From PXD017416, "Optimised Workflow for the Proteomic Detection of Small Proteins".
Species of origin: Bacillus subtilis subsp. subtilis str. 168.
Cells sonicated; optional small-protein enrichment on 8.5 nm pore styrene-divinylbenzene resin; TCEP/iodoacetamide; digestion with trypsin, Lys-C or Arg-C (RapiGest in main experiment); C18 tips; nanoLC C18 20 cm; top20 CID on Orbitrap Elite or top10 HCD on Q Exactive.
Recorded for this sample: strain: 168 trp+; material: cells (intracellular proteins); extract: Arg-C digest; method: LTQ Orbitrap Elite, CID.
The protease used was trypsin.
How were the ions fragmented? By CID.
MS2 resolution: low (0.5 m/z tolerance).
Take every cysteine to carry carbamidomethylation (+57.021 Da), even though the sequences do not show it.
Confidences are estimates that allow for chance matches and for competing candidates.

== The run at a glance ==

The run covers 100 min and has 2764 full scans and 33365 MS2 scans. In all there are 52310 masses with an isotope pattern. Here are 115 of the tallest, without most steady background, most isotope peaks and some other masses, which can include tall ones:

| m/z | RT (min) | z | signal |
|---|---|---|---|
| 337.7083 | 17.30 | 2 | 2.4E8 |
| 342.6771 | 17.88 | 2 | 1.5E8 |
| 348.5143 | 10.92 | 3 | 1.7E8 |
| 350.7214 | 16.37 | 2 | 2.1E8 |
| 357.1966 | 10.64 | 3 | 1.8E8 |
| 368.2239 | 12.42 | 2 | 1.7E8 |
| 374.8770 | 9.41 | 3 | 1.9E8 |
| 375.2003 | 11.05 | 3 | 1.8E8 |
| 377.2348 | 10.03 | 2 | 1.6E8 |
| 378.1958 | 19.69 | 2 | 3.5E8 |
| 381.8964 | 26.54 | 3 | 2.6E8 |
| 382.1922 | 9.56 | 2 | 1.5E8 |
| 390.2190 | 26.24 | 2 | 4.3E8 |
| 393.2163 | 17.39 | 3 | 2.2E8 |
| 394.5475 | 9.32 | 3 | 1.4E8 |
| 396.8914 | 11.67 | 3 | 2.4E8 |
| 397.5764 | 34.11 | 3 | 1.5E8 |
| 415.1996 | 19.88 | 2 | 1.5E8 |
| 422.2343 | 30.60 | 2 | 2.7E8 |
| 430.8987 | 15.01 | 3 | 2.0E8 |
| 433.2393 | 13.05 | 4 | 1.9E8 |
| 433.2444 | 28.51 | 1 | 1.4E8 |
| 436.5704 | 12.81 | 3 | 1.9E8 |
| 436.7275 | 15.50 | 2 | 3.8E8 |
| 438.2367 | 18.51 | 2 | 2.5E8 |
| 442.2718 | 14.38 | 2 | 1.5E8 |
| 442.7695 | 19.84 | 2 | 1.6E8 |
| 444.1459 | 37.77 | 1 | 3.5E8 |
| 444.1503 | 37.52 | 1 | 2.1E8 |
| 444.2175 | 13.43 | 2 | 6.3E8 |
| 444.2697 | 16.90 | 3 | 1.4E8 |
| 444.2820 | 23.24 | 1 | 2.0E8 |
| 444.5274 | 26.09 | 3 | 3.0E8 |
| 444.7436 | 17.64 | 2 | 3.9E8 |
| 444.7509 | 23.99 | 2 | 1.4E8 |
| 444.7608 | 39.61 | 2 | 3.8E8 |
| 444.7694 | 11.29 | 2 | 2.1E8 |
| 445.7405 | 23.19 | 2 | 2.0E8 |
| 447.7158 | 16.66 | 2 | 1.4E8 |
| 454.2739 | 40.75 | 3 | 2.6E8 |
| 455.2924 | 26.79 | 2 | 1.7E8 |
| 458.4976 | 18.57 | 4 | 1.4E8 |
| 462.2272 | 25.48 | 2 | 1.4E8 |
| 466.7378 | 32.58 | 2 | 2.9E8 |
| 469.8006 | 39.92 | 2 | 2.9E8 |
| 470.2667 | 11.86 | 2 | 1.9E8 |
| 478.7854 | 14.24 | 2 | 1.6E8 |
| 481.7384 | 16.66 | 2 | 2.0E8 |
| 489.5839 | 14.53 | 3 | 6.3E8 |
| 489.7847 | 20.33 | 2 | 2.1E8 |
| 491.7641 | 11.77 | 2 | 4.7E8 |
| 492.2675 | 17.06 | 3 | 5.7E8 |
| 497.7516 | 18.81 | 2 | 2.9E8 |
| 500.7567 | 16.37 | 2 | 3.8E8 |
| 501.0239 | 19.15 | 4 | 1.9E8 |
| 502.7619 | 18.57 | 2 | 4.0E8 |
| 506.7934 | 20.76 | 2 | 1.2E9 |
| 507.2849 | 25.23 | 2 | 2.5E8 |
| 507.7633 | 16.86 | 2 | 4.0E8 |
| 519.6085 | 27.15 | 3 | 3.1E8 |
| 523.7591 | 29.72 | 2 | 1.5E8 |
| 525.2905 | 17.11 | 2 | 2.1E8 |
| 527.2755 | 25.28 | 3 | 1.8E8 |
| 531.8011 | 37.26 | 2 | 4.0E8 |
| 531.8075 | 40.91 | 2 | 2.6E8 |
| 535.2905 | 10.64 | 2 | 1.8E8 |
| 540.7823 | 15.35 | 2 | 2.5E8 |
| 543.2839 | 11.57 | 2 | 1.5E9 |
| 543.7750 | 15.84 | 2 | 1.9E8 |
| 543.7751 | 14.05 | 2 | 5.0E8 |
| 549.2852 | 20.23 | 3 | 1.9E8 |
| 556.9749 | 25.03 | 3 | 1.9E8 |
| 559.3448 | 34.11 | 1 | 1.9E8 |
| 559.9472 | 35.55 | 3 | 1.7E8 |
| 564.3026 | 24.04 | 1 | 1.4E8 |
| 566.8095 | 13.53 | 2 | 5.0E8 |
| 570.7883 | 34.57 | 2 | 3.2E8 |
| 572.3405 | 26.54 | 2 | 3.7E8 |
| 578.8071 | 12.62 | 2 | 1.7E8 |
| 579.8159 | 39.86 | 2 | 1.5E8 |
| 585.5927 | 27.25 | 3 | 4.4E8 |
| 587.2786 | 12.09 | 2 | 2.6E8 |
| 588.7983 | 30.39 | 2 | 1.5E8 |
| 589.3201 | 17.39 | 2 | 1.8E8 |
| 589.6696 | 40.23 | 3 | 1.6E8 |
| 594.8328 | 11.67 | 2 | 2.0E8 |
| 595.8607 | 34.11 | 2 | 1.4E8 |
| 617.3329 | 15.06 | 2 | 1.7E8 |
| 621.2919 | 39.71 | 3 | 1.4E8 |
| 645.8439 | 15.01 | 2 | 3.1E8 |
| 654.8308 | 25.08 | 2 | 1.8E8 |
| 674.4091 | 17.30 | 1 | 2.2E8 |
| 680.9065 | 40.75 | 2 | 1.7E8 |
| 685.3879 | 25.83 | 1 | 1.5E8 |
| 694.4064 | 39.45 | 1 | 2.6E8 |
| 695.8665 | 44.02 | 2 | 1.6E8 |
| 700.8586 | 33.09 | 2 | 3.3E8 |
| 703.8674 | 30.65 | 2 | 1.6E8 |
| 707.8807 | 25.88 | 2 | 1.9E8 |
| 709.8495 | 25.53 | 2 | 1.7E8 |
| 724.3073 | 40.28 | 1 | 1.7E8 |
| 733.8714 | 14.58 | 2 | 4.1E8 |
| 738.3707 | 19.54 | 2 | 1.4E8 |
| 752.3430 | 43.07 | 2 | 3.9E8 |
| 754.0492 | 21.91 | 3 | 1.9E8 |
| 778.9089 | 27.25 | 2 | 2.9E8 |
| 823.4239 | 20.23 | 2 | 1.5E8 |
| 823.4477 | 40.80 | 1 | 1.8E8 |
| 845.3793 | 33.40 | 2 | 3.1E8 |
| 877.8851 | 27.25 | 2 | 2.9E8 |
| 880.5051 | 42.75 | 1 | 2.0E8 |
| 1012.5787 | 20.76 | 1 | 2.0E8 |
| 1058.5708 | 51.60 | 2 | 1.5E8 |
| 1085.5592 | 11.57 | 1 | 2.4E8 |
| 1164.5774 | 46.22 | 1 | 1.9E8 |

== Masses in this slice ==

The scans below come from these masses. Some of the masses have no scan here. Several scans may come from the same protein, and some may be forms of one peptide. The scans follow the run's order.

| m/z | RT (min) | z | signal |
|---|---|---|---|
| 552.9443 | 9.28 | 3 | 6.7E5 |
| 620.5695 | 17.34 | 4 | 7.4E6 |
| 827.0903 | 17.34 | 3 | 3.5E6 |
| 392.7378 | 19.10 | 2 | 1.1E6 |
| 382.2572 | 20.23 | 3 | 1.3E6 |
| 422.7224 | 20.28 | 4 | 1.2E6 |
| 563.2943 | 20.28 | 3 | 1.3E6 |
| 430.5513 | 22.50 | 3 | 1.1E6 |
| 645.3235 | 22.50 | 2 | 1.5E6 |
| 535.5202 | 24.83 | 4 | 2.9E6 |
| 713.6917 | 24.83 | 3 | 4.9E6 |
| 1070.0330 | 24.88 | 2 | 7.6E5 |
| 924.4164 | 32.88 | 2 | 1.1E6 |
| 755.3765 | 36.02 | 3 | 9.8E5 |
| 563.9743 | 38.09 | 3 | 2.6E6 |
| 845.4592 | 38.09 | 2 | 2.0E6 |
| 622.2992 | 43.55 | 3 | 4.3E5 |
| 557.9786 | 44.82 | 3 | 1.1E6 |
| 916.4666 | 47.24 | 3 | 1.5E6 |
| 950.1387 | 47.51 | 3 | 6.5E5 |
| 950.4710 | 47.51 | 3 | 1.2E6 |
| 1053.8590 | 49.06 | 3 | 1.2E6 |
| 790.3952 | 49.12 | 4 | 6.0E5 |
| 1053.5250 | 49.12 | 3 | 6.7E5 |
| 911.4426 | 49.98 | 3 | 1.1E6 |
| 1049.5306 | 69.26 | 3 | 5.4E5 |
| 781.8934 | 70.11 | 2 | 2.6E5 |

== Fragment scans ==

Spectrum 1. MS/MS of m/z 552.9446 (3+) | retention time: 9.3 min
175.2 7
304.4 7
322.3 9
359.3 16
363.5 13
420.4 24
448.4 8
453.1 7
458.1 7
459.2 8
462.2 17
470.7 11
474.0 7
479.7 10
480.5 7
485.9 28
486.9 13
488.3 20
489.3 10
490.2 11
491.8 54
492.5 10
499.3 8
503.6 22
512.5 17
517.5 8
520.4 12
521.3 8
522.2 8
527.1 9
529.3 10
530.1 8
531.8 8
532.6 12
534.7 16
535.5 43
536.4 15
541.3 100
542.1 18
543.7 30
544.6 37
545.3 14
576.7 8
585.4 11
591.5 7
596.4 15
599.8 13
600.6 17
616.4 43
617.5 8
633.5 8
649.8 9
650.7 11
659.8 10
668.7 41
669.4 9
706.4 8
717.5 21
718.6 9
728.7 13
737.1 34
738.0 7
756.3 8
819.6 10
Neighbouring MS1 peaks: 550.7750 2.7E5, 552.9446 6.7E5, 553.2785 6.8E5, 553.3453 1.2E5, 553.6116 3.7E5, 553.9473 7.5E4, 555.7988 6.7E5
Peaks accounted for:
* 175.2 = y1
* 304.4 = b3-H2O
* 322.3 = b3
* 359.3 = y3
* 363.5 = b6++
* 420.4 = b7++
* 459.2 = b4
* 488.3 = y4
* 491.8 = y12+++
* 585.4 = b10++
* 596.4 = b5
* 599.8 = y10++
* 616.4 = y5
* 617.5 = y5 13C
* 668.7 = y11++
* 706.4 = b12++
* 717.5 = y6
* 718.6 = y6 13C
* 737.1 = y12++
Putative peptide: ALHHHENTTQEIAR
Conf.: 0.99
Protein: N-(5'-phosphoribosyl)anthranilate isomerase (trpF, A3F3G6)

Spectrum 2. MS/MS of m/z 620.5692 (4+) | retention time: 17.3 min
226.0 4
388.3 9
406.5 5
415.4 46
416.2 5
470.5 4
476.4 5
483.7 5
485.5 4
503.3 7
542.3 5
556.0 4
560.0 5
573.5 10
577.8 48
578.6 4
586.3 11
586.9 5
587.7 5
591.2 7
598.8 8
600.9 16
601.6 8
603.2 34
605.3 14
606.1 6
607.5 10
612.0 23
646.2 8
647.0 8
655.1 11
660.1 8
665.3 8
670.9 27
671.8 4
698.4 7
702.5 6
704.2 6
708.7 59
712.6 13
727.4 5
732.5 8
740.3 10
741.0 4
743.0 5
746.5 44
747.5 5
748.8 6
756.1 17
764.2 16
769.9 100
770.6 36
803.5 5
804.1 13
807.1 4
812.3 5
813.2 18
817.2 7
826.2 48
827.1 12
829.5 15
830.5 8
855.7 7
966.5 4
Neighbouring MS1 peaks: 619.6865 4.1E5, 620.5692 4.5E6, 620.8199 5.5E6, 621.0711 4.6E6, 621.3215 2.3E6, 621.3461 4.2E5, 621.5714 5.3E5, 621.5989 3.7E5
Peaks accounted for:
* 226.0 = b3-H2O
* 388.3 = y3
* 415.4 = y7++
* 470.5 = b5
* 503.3 = y4
* 586.3 = b11++
* 655.1 = y11++
* 670.9 = y17+++
* 708.7 = y18+++
* 712.6 = y12++
* 727.4 = b7
* 732.5 = y6
* 746.5 = y19+++
* 756.1 = y13++
* 769.9 = y20+++
* 813.2 = y14++
* 826.2 = b15++
* 829.5 = y7
* 830.5 = y7 13C
* 855.7 = b8
* 966.5 = y8
Putative peptide: ATALLKEKNSDQTIHPNDDVNR
Conf.: 0.99
Protein: Fumarate hydratase class II (fumC, P07343)

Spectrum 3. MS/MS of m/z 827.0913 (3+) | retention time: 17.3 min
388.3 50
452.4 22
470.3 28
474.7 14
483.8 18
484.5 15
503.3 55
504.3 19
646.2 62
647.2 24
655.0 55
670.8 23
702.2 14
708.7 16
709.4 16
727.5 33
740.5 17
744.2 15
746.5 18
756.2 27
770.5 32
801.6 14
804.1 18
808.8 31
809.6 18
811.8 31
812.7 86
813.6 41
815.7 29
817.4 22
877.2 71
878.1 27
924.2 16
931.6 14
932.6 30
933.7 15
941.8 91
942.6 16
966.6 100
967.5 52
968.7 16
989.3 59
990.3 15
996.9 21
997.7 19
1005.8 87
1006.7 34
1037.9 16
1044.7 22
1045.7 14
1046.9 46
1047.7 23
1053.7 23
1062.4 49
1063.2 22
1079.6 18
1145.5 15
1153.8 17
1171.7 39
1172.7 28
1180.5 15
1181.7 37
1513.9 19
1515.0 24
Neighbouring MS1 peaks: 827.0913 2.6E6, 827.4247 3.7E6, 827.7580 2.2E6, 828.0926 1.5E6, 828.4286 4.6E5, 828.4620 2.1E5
Same neutral mass as scan 2, in a different charge state and at about the same time. Shared peaks include that scan's y3, y4, y8, y11++, y13++, y14++, y17+++ and y18+++.
Peaks accounted for:
* 388.3 = y3
* 452.4 = b5-H2O
* 470.3 = b5
* 483.8 = y8++
* 503.3 = y4
* 504.3 = y4 13C
* 655.0 = y11++
* 670.8 = y17+++
* 708.7 = y18+++
* 709.4 = b7-H2O
* 727.5 = b7
* 756.2 = y13++
* 812.7 = y14++
* 817.4 = b15-NH3++ or b15-H2O++
* 877.2 = y15++
* 931.6 = b17++
* 932.6 = y16-H2O++
* 941.8 = y16++
* 966.6 = y8
* 967.5 = y8 13C
* 989.3 = b18++
* 1005.8 = y17++
* 1046.9 = b19++
* 1062.4 = y18++
* 1079.6 = y9
* 1171.7 = b11
* 1172.7 = b11 13C
* 1180.5 = y10
* 1513.9 = b14
Putative peptide: ATALLKEKNSDQTIHPNDDVNR
Conf.: 0.99
Protein: Fumarate hydratase class II (fumC, P07343)

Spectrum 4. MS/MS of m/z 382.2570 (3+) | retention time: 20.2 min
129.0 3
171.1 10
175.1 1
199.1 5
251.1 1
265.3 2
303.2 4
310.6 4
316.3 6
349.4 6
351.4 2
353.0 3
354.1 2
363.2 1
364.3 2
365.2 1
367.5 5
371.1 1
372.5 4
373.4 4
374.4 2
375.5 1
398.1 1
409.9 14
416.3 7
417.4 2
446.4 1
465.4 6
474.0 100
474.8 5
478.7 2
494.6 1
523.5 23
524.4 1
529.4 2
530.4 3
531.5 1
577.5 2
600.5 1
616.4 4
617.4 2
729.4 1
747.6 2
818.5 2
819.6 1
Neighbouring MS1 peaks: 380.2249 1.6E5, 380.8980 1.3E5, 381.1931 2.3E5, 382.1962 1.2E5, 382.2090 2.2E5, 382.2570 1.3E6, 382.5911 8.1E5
Peaks accounted for:
* 171.1 = a2
* 199.1 = b2
* 303.2 = y2
* 316.3 = y8+++
* 349.4 = y9+++
* 409.9 = y7++
* 416.3 = y3
* 417.4 = y3 13C
* 474.0 = y8++
* 523.5 = y9++
* 616.4 = b6
* 617.4 = b6 13C
Putative peptide: VVKAFAILKR
Conf.: 0.99
Protein: Fumarate hydratase class II (fumC, P07343)

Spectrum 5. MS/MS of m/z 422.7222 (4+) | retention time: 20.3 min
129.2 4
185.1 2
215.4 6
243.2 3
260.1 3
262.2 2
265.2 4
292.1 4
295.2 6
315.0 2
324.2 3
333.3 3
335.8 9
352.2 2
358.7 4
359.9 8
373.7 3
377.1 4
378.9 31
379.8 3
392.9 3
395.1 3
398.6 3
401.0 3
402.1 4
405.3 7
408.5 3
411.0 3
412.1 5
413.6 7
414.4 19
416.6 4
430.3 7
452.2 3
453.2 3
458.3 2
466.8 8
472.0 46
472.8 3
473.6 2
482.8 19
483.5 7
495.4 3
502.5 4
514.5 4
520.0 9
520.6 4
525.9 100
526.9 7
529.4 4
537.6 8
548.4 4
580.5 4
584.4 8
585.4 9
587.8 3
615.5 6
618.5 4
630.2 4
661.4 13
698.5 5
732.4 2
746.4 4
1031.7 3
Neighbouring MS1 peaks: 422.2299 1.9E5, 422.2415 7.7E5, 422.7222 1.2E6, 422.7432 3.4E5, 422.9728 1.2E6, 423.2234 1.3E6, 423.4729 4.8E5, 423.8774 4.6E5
Peaks accounted for:
* 243.2 = b2
* 262.2 = y2
* 333.3 = y3
* 378.9 = y7++
* 414.4 = b11-H2O+++
* 430.3 = y4
* 466.8 = b8++
* 472.0 = y9++
* 482.8 = y13+++
* 520.0 = y14-H2O+++ or y14-NH3+++
* 525.9 = y14+++
* 529.4 = y5
* 537.6 = y10++
* 587.8 = y11++
* 746.4 = b6
Putative peptide: IERDTMGEVKVPADK
Conf.: 0.99
Protein: Fumarate hydratase class II (fumC, P07343)

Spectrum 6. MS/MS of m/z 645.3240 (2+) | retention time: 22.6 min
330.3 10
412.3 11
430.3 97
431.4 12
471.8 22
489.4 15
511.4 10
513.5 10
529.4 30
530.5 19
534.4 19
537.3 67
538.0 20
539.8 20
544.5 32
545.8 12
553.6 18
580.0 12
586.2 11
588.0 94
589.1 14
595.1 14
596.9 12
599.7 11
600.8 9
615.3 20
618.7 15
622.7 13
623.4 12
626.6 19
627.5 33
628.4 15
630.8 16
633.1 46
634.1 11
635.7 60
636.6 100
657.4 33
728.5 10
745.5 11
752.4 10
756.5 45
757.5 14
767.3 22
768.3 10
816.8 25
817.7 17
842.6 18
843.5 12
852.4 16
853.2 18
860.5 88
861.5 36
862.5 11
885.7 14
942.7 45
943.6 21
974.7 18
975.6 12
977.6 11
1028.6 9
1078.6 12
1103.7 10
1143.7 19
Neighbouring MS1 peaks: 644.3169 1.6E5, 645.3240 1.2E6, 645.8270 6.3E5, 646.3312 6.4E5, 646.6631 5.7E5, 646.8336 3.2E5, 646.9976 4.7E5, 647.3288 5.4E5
Relative to scan 5, the neutral mass is about 398.23 Da lighter. Recurring here: scan 5's y4, y5, y9++, y10++ and y11++.
Peaks accounted for:
* 412.3 = y4-H2O
* 430.3 = y4
* 431.4 = y4 13C
* 471.8 = y9++
* 511.4 = y5-H2O
* 529.4 = y5
* 534.4 = b5
* 537.3 = y10++
* 588.0 = y11++
* 615.3 = b6-H2O
* 636.6 = prec-H2O++
* 657.4 = y6
* 756.5 = y7
* 757.5 = y7 13C
* 860.5 = b8
* 861.5 = b8 13C
* 942.7 = y9
* 943.6 = y9 13C
* 1028.6 = b10
* 1143.7 = b11
Putative peptide: DTMGEVKVPADK
Conf.: 0.99
Protein: Fumarate hydratase class II (fumC, P07343)

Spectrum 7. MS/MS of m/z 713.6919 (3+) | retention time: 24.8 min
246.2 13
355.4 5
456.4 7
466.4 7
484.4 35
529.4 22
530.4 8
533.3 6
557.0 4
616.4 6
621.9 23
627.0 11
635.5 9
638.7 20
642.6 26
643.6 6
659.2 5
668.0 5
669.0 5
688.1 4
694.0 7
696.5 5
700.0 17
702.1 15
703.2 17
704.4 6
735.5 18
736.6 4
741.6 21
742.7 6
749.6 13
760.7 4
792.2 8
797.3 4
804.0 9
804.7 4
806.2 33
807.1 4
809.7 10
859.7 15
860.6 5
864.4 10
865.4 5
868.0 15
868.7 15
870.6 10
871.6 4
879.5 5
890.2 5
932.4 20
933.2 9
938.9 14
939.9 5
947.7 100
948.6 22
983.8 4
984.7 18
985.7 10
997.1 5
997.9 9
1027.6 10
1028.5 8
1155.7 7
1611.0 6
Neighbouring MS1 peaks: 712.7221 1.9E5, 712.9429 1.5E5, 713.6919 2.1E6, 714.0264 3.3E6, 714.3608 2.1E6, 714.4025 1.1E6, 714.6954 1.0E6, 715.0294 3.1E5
Peaks accounted for:
* 246.2 = y2
* 529.4 = y5
* 530.4 = y5 13C
* 533.3 = b4
* 557.0 = y10++
* 621.9 = y16+++
* 635.5 = b10++
* 638.7 = y11++
* 642.6 = y6
* 643.6 = y6 13C
* 694.0 = y12-H2O++
* 700.0 = b11++
* 703.2 = y12++
* 735.5 = b6
* 736.6 = b6 13C
* 741.6 = y7
* 742.7 = y7 13C
* 749.6 = b12++
* 760.7 = y13++
* 804.0 = y14++
* 806.2 = b13++
* 864.4 = b7
* 865.4 = b7 13C
* 868.0 = y15++
* 870.6 = y8
* 871.6 = y8 13C
* 890.2 = b15++
* 932.4 = y16++
* 947.7 = b16++
* 984.7 = y9
* 985.7 = y9 13C
* 1027.6 = b8
* 1028.5 = b8 13C
* 1155.7 = b9
* 1611.0 = b13
Putative peptide: FEKQSDEYKNEVLPADVK
Conf.: 0.99
Protein: Transketolase (tkt, P45694)

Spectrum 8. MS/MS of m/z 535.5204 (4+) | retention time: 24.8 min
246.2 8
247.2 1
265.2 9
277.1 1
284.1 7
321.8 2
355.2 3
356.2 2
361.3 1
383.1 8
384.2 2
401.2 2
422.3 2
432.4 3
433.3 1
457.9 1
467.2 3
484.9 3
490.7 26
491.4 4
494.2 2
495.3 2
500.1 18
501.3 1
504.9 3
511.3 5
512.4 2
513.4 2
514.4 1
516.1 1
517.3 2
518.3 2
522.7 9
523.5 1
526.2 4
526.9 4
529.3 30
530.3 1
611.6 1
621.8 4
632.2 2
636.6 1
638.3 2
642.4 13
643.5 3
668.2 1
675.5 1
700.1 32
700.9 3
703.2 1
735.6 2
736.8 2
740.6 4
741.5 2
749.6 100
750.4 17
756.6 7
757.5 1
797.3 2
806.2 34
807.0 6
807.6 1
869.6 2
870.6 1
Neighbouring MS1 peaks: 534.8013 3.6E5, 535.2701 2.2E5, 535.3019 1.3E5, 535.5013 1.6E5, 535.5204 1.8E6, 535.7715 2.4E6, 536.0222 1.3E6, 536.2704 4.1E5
The same neutral mass as scan 7, at another charge and at about the same time. The peaks in common include that scan's b11++, b12++, b13++, y2, y5 and y6.
Peaks accounted for:
* 246.2 = y2
* 265.2 = y5++
* 321.8 = y6++
* 432.4 = y4
* 500.1 = b12+++
* 511.3 = y5-H2O
* 512.4 = y5-H2O 13C
* 529.3 = y5
* 530.3 = y5 13C
* 642.4 = y6
* 643.5 = y6 13C
* 700.1 = b11++
* 749.6 = b12++
* 806.2 = b13++
Putative peptide: FEKQSDEYKNEVLPADVK
Conf.: 0.99
Protein: Transketolase (tkt, P45694)

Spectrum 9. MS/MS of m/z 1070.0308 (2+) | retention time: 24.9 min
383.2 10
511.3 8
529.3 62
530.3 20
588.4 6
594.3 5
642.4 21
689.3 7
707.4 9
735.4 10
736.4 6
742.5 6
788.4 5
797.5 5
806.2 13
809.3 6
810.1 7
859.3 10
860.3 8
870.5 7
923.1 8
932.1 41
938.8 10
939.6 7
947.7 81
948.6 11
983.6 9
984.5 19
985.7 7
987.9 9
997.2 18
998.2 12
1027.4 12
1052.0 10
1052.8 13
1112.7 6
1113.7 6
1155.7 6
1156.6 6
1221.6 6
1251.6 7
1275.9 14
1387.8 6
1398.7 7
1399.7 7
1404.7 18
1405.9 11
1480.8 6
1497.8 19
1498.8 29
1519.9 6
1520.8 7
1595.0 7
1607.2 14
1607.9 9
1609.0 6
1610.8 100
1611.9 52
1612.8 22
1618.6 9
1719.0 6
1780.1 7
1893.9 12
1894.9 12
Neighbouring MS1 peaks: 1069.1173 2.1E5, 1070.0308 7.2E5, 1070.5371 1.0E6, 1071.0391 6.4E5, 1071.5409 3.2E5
Same neutral mass as scan 8, in a different charge state and at about the same time. Shared peaks include that scan's b13++, y5 and y6.
Peaks accounted for:
* 511.3 = y5-H2O
* 529.3 = y5
* 530.3 = y5 13C
* 642.4 = y6
* 707.4 = a6
* 735.4 = b6
* 806.2 = b13++
* 870.5 = y8
* 923.1 = y16-H2O++
* 932.1 = y16++
* 947.7 = b16++
* 984.5 = y9
* 985.7 = y9 13C
* 1027.4 = b8
* 1112.7 = y10
* 1155.7 = b9
* 1251.6 = b10-H2O
* 1275.9 = y11
* 1387.8 = y12-NH3
* 1398.7 = b11
* 1399.7 = b11 13C
* 1404.7 = y12
* 1405.9 = y12 13C
* 1480.8 = b12-NH3
* 1497.8 = b12
* 1519.9 = y13
* 1520.8 = y13 13C
* 1610.8 = b13
* 1611.9 = b13 13C
* 1893.9 = b16
* 1894.9 = b16 13C
Putative peptide: FEKQSDEYKNEVLPADVK
Conf.: 0.99
Protein: Transketolase (tkt, P45694)

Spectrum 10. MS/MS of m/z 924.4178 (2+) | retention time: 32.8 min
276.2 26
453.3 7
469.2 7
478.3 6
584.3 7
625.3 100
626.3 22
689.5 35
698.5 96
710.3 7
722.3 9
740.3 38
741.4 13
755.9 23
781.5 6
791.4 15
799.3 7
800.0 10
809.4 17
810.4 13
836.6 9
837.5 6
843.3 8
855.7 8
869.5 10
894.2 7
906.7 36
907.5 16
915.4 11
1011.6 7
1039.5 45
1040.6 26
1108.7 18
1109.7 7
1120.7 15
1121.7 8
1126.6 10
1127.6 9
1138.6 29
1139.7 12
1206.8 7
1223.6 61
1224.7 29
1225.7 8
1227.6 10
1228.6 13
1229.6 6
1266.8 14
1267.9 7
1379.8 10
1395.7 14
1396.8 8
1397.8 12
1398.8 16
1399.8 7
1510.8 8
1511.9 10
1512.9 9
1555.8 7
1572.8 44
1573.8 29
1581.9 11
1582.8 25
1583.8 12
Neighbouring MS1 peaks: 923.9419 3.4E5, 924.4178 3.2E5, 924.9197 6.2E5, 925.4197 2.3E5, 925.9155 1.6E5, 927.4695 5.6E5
Peaks accounted for:
* 469.2 = y3
* 584.3 = y4
* 722.3 = b7
* 755.9 = y13++ or b14++
* 791.4 = y14++
* 915.4 = prec-H2O++
* 1011.6 = y8
* 1126.6 = y9
* 1127.6 = y9 13C
* 1227.6 = y10
* 1379.8 = b13
* 1397.8 = y12
* 1510.8 = y13 or b14
* 1581.9 = y14
Putative peptide: HQ[Deamidated]ALGLTDQEAVDMYR
Conf.: 0.70
Protein: 2-oxoisovalerate dehydrogenase subunit alpha (bfmBAA, P37940), if the peptide is right

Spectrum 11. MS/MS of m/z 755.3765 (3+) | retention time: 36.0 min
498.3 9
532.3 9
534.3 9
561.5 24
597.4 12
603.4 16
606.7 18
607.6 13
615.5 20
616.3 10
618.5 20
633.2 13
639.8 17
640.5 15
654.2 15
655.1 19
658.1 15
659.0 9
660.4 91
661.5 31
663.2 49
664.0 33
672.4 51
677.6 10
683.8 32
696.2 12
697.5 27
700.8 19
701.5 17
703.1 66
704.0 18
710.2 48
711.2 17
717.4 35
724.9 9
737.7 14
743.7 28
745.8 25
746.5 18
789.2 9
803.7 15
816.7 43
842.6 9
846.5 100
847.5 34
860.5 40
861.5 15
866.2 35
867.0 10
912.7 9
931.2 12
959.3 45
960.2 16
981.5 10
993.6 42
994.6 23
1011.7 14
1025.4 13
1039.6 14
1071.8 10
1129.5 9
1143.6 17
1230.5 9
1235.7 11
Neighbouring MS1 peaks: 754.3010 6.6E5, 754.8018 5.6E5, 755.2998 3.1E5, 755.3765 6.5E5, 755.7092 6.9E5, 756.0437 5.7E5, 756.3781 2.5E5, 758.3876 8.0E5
Compared with scan 6, this peptide measures about 974.47 Da heavier. The peaks in common include scan 6's b5, b8 and b11. Shifted by that mass, divided by the ion's charge: that scan's y9++ to 959.3 (y17++ here).
Peaks accounted for:
* 532.3 = y4
* 534.3 = b5
* 561.5 = y9++
* 603.4 = y5
* 633.2 = b6
* 660.4 = y6
* 661.5 = y6 13C
* 683.8 = y18+++
* 703.1 = y12++
* 710.2 = b13++
* 717.4 = y19+++
* 816.7 = y14++
* 846.5 = y7
* 847.5 = y7 13C
* 860.5 = b8
* 861.5 = b8 13C
* 866.2 = y15++
* 959.3 = y17++
* 981.5 = b18++
* 993.6 = y8
* 994.6 = y8 13C
* 1143.6 = b11
Putative peptide: DTMGEVKVPADKFWGAQTQR
Conf.: 0.99
Protein: Fumarate hydratase class II (fumC, P07343)

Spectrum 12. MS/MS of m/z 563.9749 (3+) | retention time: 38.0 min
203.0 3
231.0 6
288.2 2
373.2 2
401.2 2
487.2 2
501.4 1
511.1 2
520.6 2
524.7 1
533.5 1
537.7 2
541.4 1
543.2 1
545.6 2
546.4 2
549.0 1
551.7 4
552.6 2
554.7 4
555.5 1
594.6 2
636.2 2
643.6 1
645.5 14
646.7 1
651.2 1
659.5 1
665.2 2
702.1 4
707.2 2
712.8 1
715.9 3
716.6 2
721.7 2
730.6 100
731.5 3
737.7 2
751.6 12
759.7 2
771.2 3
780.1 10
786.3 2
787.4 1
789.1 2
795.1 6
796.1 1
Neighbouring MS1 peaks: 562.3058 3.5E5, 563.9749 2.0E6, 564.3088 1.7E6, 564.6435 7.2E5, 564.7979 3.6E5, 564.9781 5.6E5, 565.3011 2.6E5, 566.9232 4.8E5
Peaks accounted for:
* 203.0 = a2
* 231.0 = b2
* 551.7 = y10++
* 645.5 = y12++
* 702.1 = y13++
* 715.9 = b13++
* 730.6 = y14++
* 751.6 = b14++
* 780.1 = b15++
* 795.1 = y15++
Putative peptide: TEGISTTKIKEEIAGL
Conf.: 0.99
Protein: Glycerol-3-phosphate cytidylyltransferase (tagD, P27623)

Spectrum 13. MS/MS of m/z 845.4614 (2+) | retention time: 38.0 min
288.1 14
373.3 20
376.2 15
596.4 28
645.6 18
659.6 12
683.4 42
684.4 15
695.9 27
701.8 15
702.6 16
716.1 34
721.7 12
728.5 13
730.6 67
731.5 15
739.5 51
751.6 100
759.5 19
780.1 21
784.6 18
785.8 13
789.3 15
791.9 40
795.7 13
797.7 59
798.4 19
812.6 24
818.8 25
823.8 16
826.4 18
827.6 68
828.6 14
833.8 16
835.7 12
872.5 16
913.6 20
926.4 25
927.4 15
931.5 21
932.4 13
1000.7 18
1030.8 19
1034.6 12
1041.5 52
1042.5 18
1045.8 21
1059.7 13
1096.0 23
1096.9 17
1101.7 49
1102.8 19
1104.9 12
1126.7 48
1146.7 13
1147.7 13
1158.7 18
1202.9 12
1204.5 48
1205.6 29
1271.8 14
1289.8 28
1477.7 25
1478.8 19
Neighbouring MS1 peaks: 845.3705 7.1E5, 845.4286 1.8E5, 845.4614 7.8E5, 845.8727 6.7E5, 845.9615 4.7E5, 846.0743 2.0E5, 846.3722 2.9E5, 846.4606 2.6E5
The same neutral mass as scan 12, in a different charge state and at about the same time. The peaks in common include scan 12's b13++, b14++, b15++, y12++ and y14++.
Peaks accounted for:
* 288.1 = b3
* 373.3 = y4
* 645.6 = y12++
* 659.6 = b12++
* 716.1 = b13++
* 730.6 = y14++
* 751.6 = b14++
* 759.5 = y7
* 780.1 = b15++
* 872.5 = y8
* 913.6 = b9-H2O
* 931.5 = b9
* 932.4 = b9 13C
* 1000.7 = y9
* 1059.7 = b10
* 1101.7 = y10
* 1102.8 = y10 13C
* 1202.9 = y11
* 1271.8 = y12-H2O
* 1289.8 = y12
Putative peptide: TEGISTTKIKEEIAGL
Conf.: 0.99
Protein: Glycerol-3-phosphate cytidylyltransferase (tagD, P27623)

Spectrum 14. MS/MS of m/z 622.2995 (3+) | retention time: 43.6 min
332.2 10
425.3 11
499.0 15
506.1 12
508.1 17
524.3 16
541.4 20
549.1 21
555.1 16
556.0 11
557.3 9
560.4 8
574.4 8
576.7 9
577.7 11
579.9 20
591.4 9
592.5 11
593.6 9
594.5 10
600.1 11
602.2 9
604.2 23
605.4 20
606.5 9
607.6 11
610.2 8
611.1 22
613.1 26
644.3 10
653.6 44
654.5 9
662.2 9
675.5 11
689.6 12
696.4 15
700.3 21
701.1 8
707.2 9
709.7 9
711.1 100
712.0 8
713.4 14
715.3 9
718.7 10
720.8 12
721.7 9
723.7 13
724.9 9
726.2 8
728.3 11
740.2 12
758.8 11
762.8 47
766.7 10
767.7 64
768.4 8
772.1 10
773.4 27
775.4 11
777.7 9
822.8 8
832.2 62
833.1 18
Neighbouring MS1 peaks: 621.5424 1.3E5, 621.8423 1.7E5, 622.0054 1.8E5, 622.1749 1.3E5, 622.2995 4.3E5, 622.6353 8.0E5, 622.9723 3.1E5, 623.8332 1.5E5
Peaks accounted for:
* 332.2 = b3
* 425.3 = y3
* 524.3 = y4
* 560.4 = b5
* 579.9 = y9++
* 653.6 = y10++ or y5
* 707.2 = b6
* 711.1 = y11++
* 720.8 = b12++
* 767.7 = y12++
* 832.2 = y13++
Putative peptide: SDELDFEKTFEVIHR
Conf.: 0.99
Protein: Glutamate 5-kinase 1 (proB, P39820)

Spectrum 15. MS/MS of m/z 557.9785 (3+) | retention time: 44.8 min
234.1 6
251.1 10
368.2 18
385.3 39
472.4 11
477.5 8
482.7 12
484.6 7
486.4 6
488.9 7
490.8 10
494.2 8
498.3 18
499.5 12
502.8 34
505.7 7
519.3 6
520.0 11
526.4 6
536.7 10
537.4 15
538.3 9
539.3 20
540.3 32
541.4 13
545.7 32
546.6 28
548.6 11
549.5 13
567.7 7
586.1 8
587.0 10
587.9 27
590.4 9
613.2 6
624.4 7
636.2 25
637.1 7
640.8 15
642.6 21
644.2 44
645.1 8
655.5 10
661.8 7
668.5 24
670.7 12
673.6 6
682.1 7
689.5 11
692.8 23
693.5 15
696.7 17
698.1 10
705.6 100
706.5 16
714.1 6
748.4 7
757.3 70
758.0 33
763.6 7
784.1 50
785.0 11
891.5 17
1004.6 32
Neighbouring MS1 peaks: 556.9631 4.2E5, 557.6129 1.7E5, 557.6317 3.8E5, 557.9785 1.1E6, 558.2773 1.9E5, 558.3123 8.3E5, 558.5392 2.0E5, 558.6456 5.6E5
Peaks accounted for:
* 385.3 = y3
* 498.3 = y4
* 502.8 = b10++
* 587.9 = b12++
* 644.2 = b13++
* 668.5 = y6
* 689.5 = b7
* 692.8 = b14++
* 714.1 = y13-H2O++
* 891.5 = b9
* 1004.6 = b10
Putative peptide: AGVKFADSDLIGLPIR
Conf.: 0.99
Protein: Proline--tRNA ligase (proS, O31755)

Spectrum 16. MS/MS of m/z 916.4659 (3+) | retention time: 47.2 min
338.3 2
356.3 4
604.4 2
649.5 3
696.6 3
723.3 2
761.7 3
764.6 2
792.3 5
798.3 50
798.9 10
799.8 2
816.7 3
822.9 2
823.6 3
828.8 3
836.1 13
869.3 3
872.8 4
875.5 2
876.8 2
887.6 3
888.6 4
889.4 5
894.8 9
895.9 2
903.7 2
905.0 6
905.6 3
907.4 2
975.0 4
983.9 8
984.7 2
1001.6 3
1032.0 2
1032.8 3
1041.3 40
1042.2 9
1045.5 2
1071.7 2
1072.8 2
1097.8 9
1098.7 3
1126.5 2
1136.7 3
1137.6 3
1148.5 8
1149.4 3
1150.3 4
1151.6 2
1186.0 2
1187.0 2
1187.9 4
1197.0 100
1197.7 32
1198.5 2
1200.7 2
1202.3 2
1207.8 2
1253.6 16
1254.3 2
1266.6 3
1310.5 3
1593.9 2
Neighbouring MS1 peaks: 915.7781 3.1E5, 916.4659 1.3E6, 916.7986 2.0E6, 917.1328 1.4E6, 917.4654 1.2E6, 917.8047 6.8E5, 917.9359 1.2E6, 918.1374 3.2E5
Peaks accounted for:
* 338.3 = b3-H2O
* 356.3 = b3
* 696.6 = y14++
* 723.3 = y7
* 798.3 = y23+++
* 836.1 = y24+++
* 875.5 = b17-H2O++
* 1041.3 = y20++
* 1097.8 = y21++
* 1136.7 = y11
* 1197.0 = y23++
* 1253.6 = y24++
* 1310.5 = y25++
Putative peptide: QNLPTIDQTSEEALAGVEKGAYVVSK
Conf.: 0.99
Protein: Transketolase (tkt, P45694)

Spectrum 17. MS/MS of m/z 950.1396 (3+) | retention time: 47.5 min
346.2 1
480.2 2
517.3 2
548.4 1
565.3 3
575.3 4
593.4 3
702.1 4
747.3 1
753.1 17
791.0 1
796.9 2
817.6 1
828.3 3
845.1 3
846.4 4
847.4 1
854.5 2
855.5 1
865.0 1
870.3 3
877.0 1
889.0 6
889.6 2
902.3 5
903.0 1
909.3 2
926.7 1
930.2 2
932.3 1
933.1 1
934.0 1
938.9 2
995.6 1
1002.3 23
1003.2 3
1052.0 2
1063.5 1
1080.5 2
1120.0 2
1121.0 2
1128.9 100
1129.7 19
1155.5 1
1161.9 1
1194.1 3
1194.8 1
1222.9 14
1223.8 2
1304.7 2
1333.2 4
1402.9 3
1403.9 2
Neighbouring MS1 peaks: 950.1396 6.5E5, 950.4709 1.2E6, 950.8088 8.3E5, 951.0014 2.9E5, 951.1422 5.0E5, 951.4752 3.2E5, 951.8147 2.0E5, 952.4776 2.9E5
Peaks accounted for:
* 565.3 = a6
* 575.3 = b6-H2O
* 593.4 = b6
* 702.1 = y12++
* 753.1 = y21+++
* 828.3 = b9-H2O
* 845.1 = y15++
* 846.4 = b9
* 847.4 = b9 13C
* 889.0 = y25+++
* 902.3 = y16++
* 1002.3 = y18++
* 1052.0 = y19++
* 1128.9 = y21++
* 1194.1 = y22++
* 1222.9 = y23++
* 1402.9 = y12
* 1403.9 = y12 13C
Putative peptide: AIGYGMPGVTVNGNDPLEVYQAVKEAR
Conf.: 0.90
Protein: 2-oxoisovalerate dehydrogenase subunit alpha (bfmBAA, P37940)

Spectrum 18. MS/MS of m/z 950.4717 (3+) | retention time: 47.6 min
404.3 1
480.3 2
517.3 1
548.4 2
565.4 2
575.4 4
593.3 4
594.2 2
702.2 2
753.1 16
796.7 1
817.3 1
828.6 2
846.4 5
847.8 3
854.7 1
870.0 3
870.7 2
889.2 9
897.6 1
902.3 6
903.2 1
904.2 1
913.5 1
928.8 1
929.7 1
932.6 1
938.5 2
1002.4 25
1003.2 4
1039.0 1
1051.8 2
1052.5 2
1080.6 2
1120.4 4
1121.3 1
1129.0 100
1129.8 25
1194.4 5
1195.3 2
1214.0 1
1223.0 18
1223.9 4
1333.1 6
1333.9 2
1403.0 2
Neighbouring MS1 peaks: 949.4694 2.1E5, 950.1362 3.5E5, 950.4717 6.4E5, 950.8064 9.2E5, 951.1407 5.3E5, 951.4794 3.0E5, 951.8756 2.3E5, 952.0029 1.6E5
Peaks accounted for:
* 575.4 = b6-H2O
* 593.3 = b6
* 594.2 = b6 13C
* 753.1 = y21+++
* 828.6 = b9-H2O
* 846.4 = b9
* 889.2 = y25+++
* 1002.4 = y18++
* 1129.0 = y21++
* 1223.0 = y23++
* 1403.0 = y12
Putative peptide: AIGYGMPGVTVN[Deamidated]GNDPLEVYQAVKEAR
Conf.: 0.30
Close rivals: AIGYGMPGVTVNGNDPLEVYQ[Deamidated]AVKEAR [0.20]; AIGYGMPGVTVNGN[Deamidated]DPLEVYQAVKEAR [0.10]
Localization is not certain.
Protein: 2-oxoisovalerate dehydrogenase subunit alpha (bfmBAA, P37940), if the peptide is right

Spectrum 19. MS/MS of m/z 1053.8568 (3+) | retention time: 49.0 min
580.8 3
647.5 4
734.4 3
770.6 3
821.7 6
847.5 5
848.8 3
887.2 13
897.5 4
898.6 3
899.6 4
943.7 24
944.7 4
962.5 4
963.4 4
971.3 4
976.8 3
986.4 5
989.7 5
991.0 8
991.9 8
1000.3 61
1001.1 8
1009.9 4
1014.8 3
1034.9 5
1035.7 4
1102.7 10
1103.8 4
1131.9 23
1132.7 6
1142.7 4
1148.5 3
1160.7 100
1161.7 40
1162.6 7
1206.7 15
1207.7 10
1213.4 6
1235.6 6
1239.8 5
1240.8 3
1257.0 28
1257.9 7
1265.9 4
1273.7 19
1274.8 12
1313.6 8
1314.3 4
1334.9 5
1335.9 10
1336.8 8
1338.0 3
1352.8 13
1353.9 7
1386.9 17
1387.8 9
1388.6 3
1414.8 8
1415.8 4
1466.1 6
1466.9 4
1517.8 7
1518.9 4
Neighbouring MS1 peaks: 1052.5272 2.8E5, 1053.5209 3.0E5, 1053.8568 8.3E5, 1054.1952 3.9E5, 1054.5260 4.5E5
Peaks accounted for:
* 647.5 = b6
* 734.4 = b7
* 821.7 = b15++
* 847.5 = y7
* 887.2 = b16++
* 897.5 = b8
* 943.7 = b17++
* 962.5 = y8
* 971.3 = y17++
* 991.9 = y26+++ or b18-NH3++
* 1000.3 = b18++
* 1014.8 = y18++
* 1131.9 = y20++
* 1142.7 = y10-H2O
* 1160.7 = y10
* 1161.7 = y10 13C
* 1213.4 = y21++
* 1257.0 = y22++
* 1273.7 = y11
* 1274.8 = y11 13C
* 1313.6 = y23++
* 1386.9 = y12 or y24++
* 1414.8 = b13
* 1415.8 = b13 13C
* 1517.8 = y13
* 1518.9 = y13 13C
Putative peptide: GEEAFISYPHSPVKVMIIPTDEEVMIAR as its M+1 isotope
Conf.: 0.99
Protein: Acetate kinase (ackA, P37877)

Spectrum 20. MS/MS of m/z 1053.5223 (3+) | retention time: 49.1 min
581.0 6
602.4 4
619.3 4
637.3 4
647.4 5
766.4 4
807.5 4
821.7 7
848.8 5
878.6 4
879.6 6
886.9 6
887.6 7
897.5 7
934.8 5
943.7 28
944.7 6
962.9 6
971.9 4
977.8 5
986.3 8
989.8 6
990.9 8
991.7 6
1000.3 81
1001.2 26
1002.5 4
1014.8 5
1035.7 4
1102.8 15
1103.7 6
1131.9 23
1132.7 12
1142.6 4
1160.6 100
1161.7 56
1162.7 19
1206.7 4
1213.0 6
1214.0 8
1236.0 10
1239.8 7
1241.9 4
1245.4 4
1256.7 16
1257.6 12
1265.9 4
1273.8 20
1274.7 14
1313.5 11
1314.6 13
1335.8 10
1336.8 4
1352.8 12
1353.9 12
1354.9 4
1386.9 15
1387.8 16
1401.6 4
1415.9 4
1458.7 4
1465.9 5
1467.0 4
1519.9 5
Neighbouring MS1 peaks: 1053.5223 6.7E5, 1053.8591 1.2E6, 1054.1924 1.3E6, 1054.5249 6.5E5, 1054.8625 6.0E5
Peaks accounted for:
* 581.0 = y10++
* 647.4 = b6
* 821.7 = b15++
* 879.6 = b8-H2O
* 897.5 = b8
* 943.7 = b17++
* 1000.3 = b18++
* 1014.8 = y18++
* 1131.9 = y20++
* 1142.6 = y10-H2O
* 1160.6 = y10
* 1161.7 = y10 13C
* 1256.7 = y22++ or y11-NH3
* 1273.8 = y11
* 1274.7 = y11 13C
* 1313.5 = y23++
* 1386.9 = y12 or y24++
Putative peptide: GEEAFISYPHSPVKVMIIPTDEEVMIAR
Conf.: 0.90
Protein: Acetate kinase (ackA, P37877)

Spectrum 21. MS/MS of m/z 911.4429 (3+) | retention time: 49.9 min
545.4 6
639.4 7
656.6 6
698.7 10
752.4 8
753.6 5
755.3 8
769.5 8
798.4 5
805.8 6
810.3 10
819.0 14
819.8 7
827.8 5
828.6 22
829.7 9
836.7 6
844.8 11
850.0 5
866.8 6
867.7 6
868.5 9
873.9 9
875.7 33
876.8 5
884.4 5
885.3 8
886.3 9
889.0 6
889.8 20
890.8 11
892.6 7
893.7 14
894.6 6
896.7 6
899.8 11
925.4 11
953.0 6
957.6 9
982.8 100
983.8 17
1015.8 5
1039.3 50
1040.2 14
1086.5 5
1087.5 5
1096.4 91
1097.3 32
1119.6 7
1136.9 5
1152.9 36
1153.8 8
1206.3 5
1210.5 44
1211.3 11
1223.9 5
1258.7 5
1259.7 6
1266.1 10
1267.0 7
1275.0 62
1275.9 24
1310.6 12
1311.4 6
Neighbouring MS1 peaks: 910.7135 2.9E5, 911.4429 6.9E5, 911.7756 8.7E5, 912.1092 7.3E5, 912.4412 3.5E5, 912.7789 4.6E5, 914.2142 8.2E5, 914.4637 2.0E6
Peaks accounted for:
* 545.4 = y5
* 639.4 = b6-NH3
* 656.6 = b6
* 698.7 = y13++
* 752.4 = b7-NH3
* 753.6 = b7-NH3 13C
* 769.5 = b7
* 819.0 = y15++
* 828.6 = y8
* 829.7 = y8 13C
* 873.9 = y24+++
* 875.7 = y16++
* 884.4 = b8
* 925.4 = y17++
* 957.6 = y9
* 982.8 = y18++
* 1039.3 = y19++
* 1086.5 = y10
* 1096.4 = y20++
* 1152.9 = y21++
* 1210.5 = y22++
* 1258.7 = y12
* 1275.0 = y23++
* 1310.6 = y24++
Putative peptide: IAEDLNLDVIQLHGDEEPADADALR
Conf.: 0.99
Protein: N-(5'-phosphoribosyl)anthranilate isomerase (trpF, A3F3G6)

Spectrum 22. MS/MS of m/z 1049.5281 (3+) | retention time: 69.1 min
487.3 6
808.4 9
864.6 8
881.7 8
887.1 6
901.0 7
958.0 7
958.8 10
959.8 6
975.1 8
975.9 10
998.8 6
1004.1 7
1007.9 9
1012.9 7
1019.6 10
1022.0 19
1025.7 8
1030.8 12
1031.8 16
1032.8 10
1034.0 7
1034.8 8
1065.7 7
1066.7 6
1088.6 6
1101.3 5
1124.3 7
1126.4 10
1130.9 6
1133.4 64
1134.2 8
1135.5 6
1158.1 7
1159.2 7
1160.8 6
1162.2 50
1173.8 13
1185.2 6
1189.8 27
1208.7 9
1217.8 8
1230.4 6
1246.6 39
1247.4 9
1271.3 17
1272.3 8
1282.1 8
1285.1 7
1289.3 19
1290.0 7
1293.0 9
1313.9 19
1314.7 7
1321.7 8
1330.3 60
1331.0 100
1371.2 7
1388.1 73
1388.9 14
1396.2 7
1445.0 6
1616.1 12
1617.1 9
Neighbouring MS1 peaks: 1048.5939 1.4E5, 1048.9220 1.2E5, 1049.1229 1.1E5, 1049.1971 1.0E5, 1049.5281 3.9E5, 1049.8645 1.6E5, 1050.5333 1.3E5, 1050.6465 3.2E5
Peaks accounted for:
* 487.3 = b5
* 808.4 = y15-NH3++ or y15-H2O++
* 901.0 = b17++
* 1133.4 = y20++
* 1173.8 = b22++
* 1217.8 = y11
* 1246.6 = y22++
* 1282.1 = y23++
* 1321.7 = y24-H2O++
* 1331.0 = y24++
* 1388.1 = y25++
* 1445.0 = y26++
Putative peptide: SGNIDPALIPYIMEKTGQ[Deamidated]TADEVLNTLNK
Conf.: 0.65
Close rivals: SGNIDPALIPYIMEKTGQTADEVLNTLNK as its M+1 isotope [0.10]
A deamidated peptide is hard to tell from a heavier isotope of the unmodified one.
Protein: Acetate kinase (ackA, P37877), if the peptide is right

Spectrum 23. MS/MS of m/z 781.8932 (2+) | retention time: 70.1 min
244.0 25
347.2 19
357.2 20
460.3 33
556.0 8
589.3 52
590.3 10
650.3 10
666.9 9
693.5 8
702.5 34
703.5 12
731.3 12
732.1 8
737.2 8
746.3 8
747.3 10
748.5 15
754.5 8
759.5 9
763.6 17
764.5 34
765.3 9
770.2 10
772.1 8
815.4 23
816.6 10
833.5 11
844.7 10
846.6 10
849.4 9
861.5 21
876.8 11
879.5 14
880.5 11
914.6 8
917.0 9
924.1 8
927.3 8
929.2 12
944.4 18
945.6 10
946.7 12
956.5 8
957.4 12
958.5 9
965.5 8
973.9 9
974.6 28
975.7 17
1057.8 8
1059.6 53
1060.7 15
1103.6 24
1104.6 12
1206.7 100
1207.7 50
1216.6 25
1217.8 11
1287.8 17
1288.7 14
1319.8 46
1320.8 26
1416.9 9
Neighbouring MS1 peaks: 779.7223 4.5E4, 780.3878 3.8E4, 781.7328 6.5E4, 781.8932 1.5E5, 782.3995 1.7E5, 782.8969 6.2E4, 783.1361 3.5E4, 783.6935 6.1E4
Peaks accounted for:
* 244.0 = y2
* 357.2 = b3
* 460.3 = a4
* 748.5 = y6
* 815.4 = b7
* 816.6 = b7 13C
* 849.4 = y7
* 944.4 = y8-H2O
* 945.6 = y8-H2O 13C
* 1206.7 = y10
* 1207.7 = y10 13C
* 1319.8 = b11
* 1320.8 = b11 13C
* 1416.9 = b12 or y12-H2O
Putative peptide: QIDMIITDIEM[Oxidation]PK
Conf.: 0.50
Close rivals: QIDM[Oxidation]IITDIEMPK [0.40]
Localization is not certain.
Protein: Chemotaxis protein CheV (cheV, P37599)

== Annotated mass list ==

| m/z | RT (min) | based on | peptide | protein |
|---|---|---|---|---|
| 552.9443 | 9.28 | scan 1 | ALHHHENTTQEIAR | trpF |
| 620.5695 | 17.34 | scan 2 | ATALLKEKNSDQTIHPNDDVNR | fumC |
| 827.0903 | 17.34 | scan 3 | ATALLKEKNSDQTIHPNDDVNR | fumC |
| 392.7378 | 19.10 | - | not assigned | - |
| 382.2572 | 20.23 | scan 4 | VVKAFAILKR | fumC |
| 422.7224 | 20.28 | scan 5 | IERDTMGEVKVPADK | fumC |
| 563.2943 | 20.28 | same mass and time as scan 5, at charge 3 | IERDTMGEVKVPADK | fumC |
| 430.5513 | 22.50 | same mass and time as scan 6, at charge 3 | DTMGEVKVPADK | fumC |
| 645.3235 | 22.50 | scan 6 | DTMGEVKVPADK | fumC |
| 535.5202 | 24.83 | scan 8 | FEKQSDEYKNEVLPADVK | tkt |
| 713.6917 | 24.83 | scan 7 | FEKQSDEYKNEVLPADVK | tkt |
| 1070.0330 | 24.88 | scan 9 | FEKQSDEYKNEVLPADVK | tkt |
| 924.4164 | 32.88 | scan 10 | HQ[Deamidated]ALGLTDQEAVDMYR (uncertain) | bfmBAA, if the peptide is right |
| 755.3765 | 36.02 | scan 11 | DTMGEVKVPADKFWGAQTQR | fumC |
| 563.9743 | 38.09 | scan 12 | TEGISTTKIKEEIAGL | tagD |
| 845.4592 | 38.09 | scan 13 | TEGISTTKIKEEIAGL | tagD |
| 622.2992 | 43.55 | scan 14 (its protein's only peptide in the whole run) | SDELDFEKTFEVIHR | proB (rests on one peptide) |
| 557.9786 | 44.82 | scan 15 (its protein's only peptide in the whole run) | AGVKFADSDLIGLPIR | proS (rests on one peptide) |
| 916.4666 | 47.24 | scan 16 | QNLPTIDQTSEEALAGVEKGAYVVSK | tkt |
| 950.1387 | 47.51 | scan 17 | AIGYGMPGVTVNGNDPLEVYQAVKEAR | bfmBAA |
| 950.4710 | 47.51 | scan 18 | AIGYGMPGVTVN[Deamidated]GNDPLEVYQAVKEAR (only a guess) | bfmBAA, if the peptide is right |
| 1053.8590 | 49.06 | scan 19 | GEEAFISYPHSPVKVMIIPTDEEVMIAR as its M+1 isotope | ackA |
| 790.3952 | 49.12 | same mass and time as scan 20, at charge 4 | GEEAFISYPHSPVKVMIIPTDEEVMIAR | ackA |
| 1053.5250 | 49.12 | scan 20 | GEEAFISYPHSPVKVMIIPTDEEVMIAR | ackA |
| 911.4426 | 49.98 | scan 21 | IAEDLNLDVIQLHGDEEPADADALR | trpF |
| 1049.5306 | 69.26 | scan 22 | SGNIDPALIPYIMEKTGQ[Deamidated]TADEVLNTLNK (uncertain) | ackA, if the peptide is right |
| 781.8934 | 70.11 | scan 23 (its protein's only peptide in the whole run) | QIDMIITDIEM[Oxidation]PK (site uncertain) | cheV (rests on one peptide) |

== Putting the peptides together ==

- Scans 1 and 21: 2 peptides of N-(5'-phosphoribosyl)anthranilate isomerase (trpF, A3F3G6). These scans cover residues 72-96 and 106-119 of its 215 residues.
- Scans 2, 3, 4, 5, 6 and 11: 5 peptides of Fumarate hydratase class II (fumC, P07343). These scans cover residues 5-27, 43-52 and 113-134 of its 462 residues.
- Scans 7, 8, 9 and 16: 2 peptides of Transketolase (tkt, P45694). These scans cover residues 521-546 and 591-608 of its 667 residues.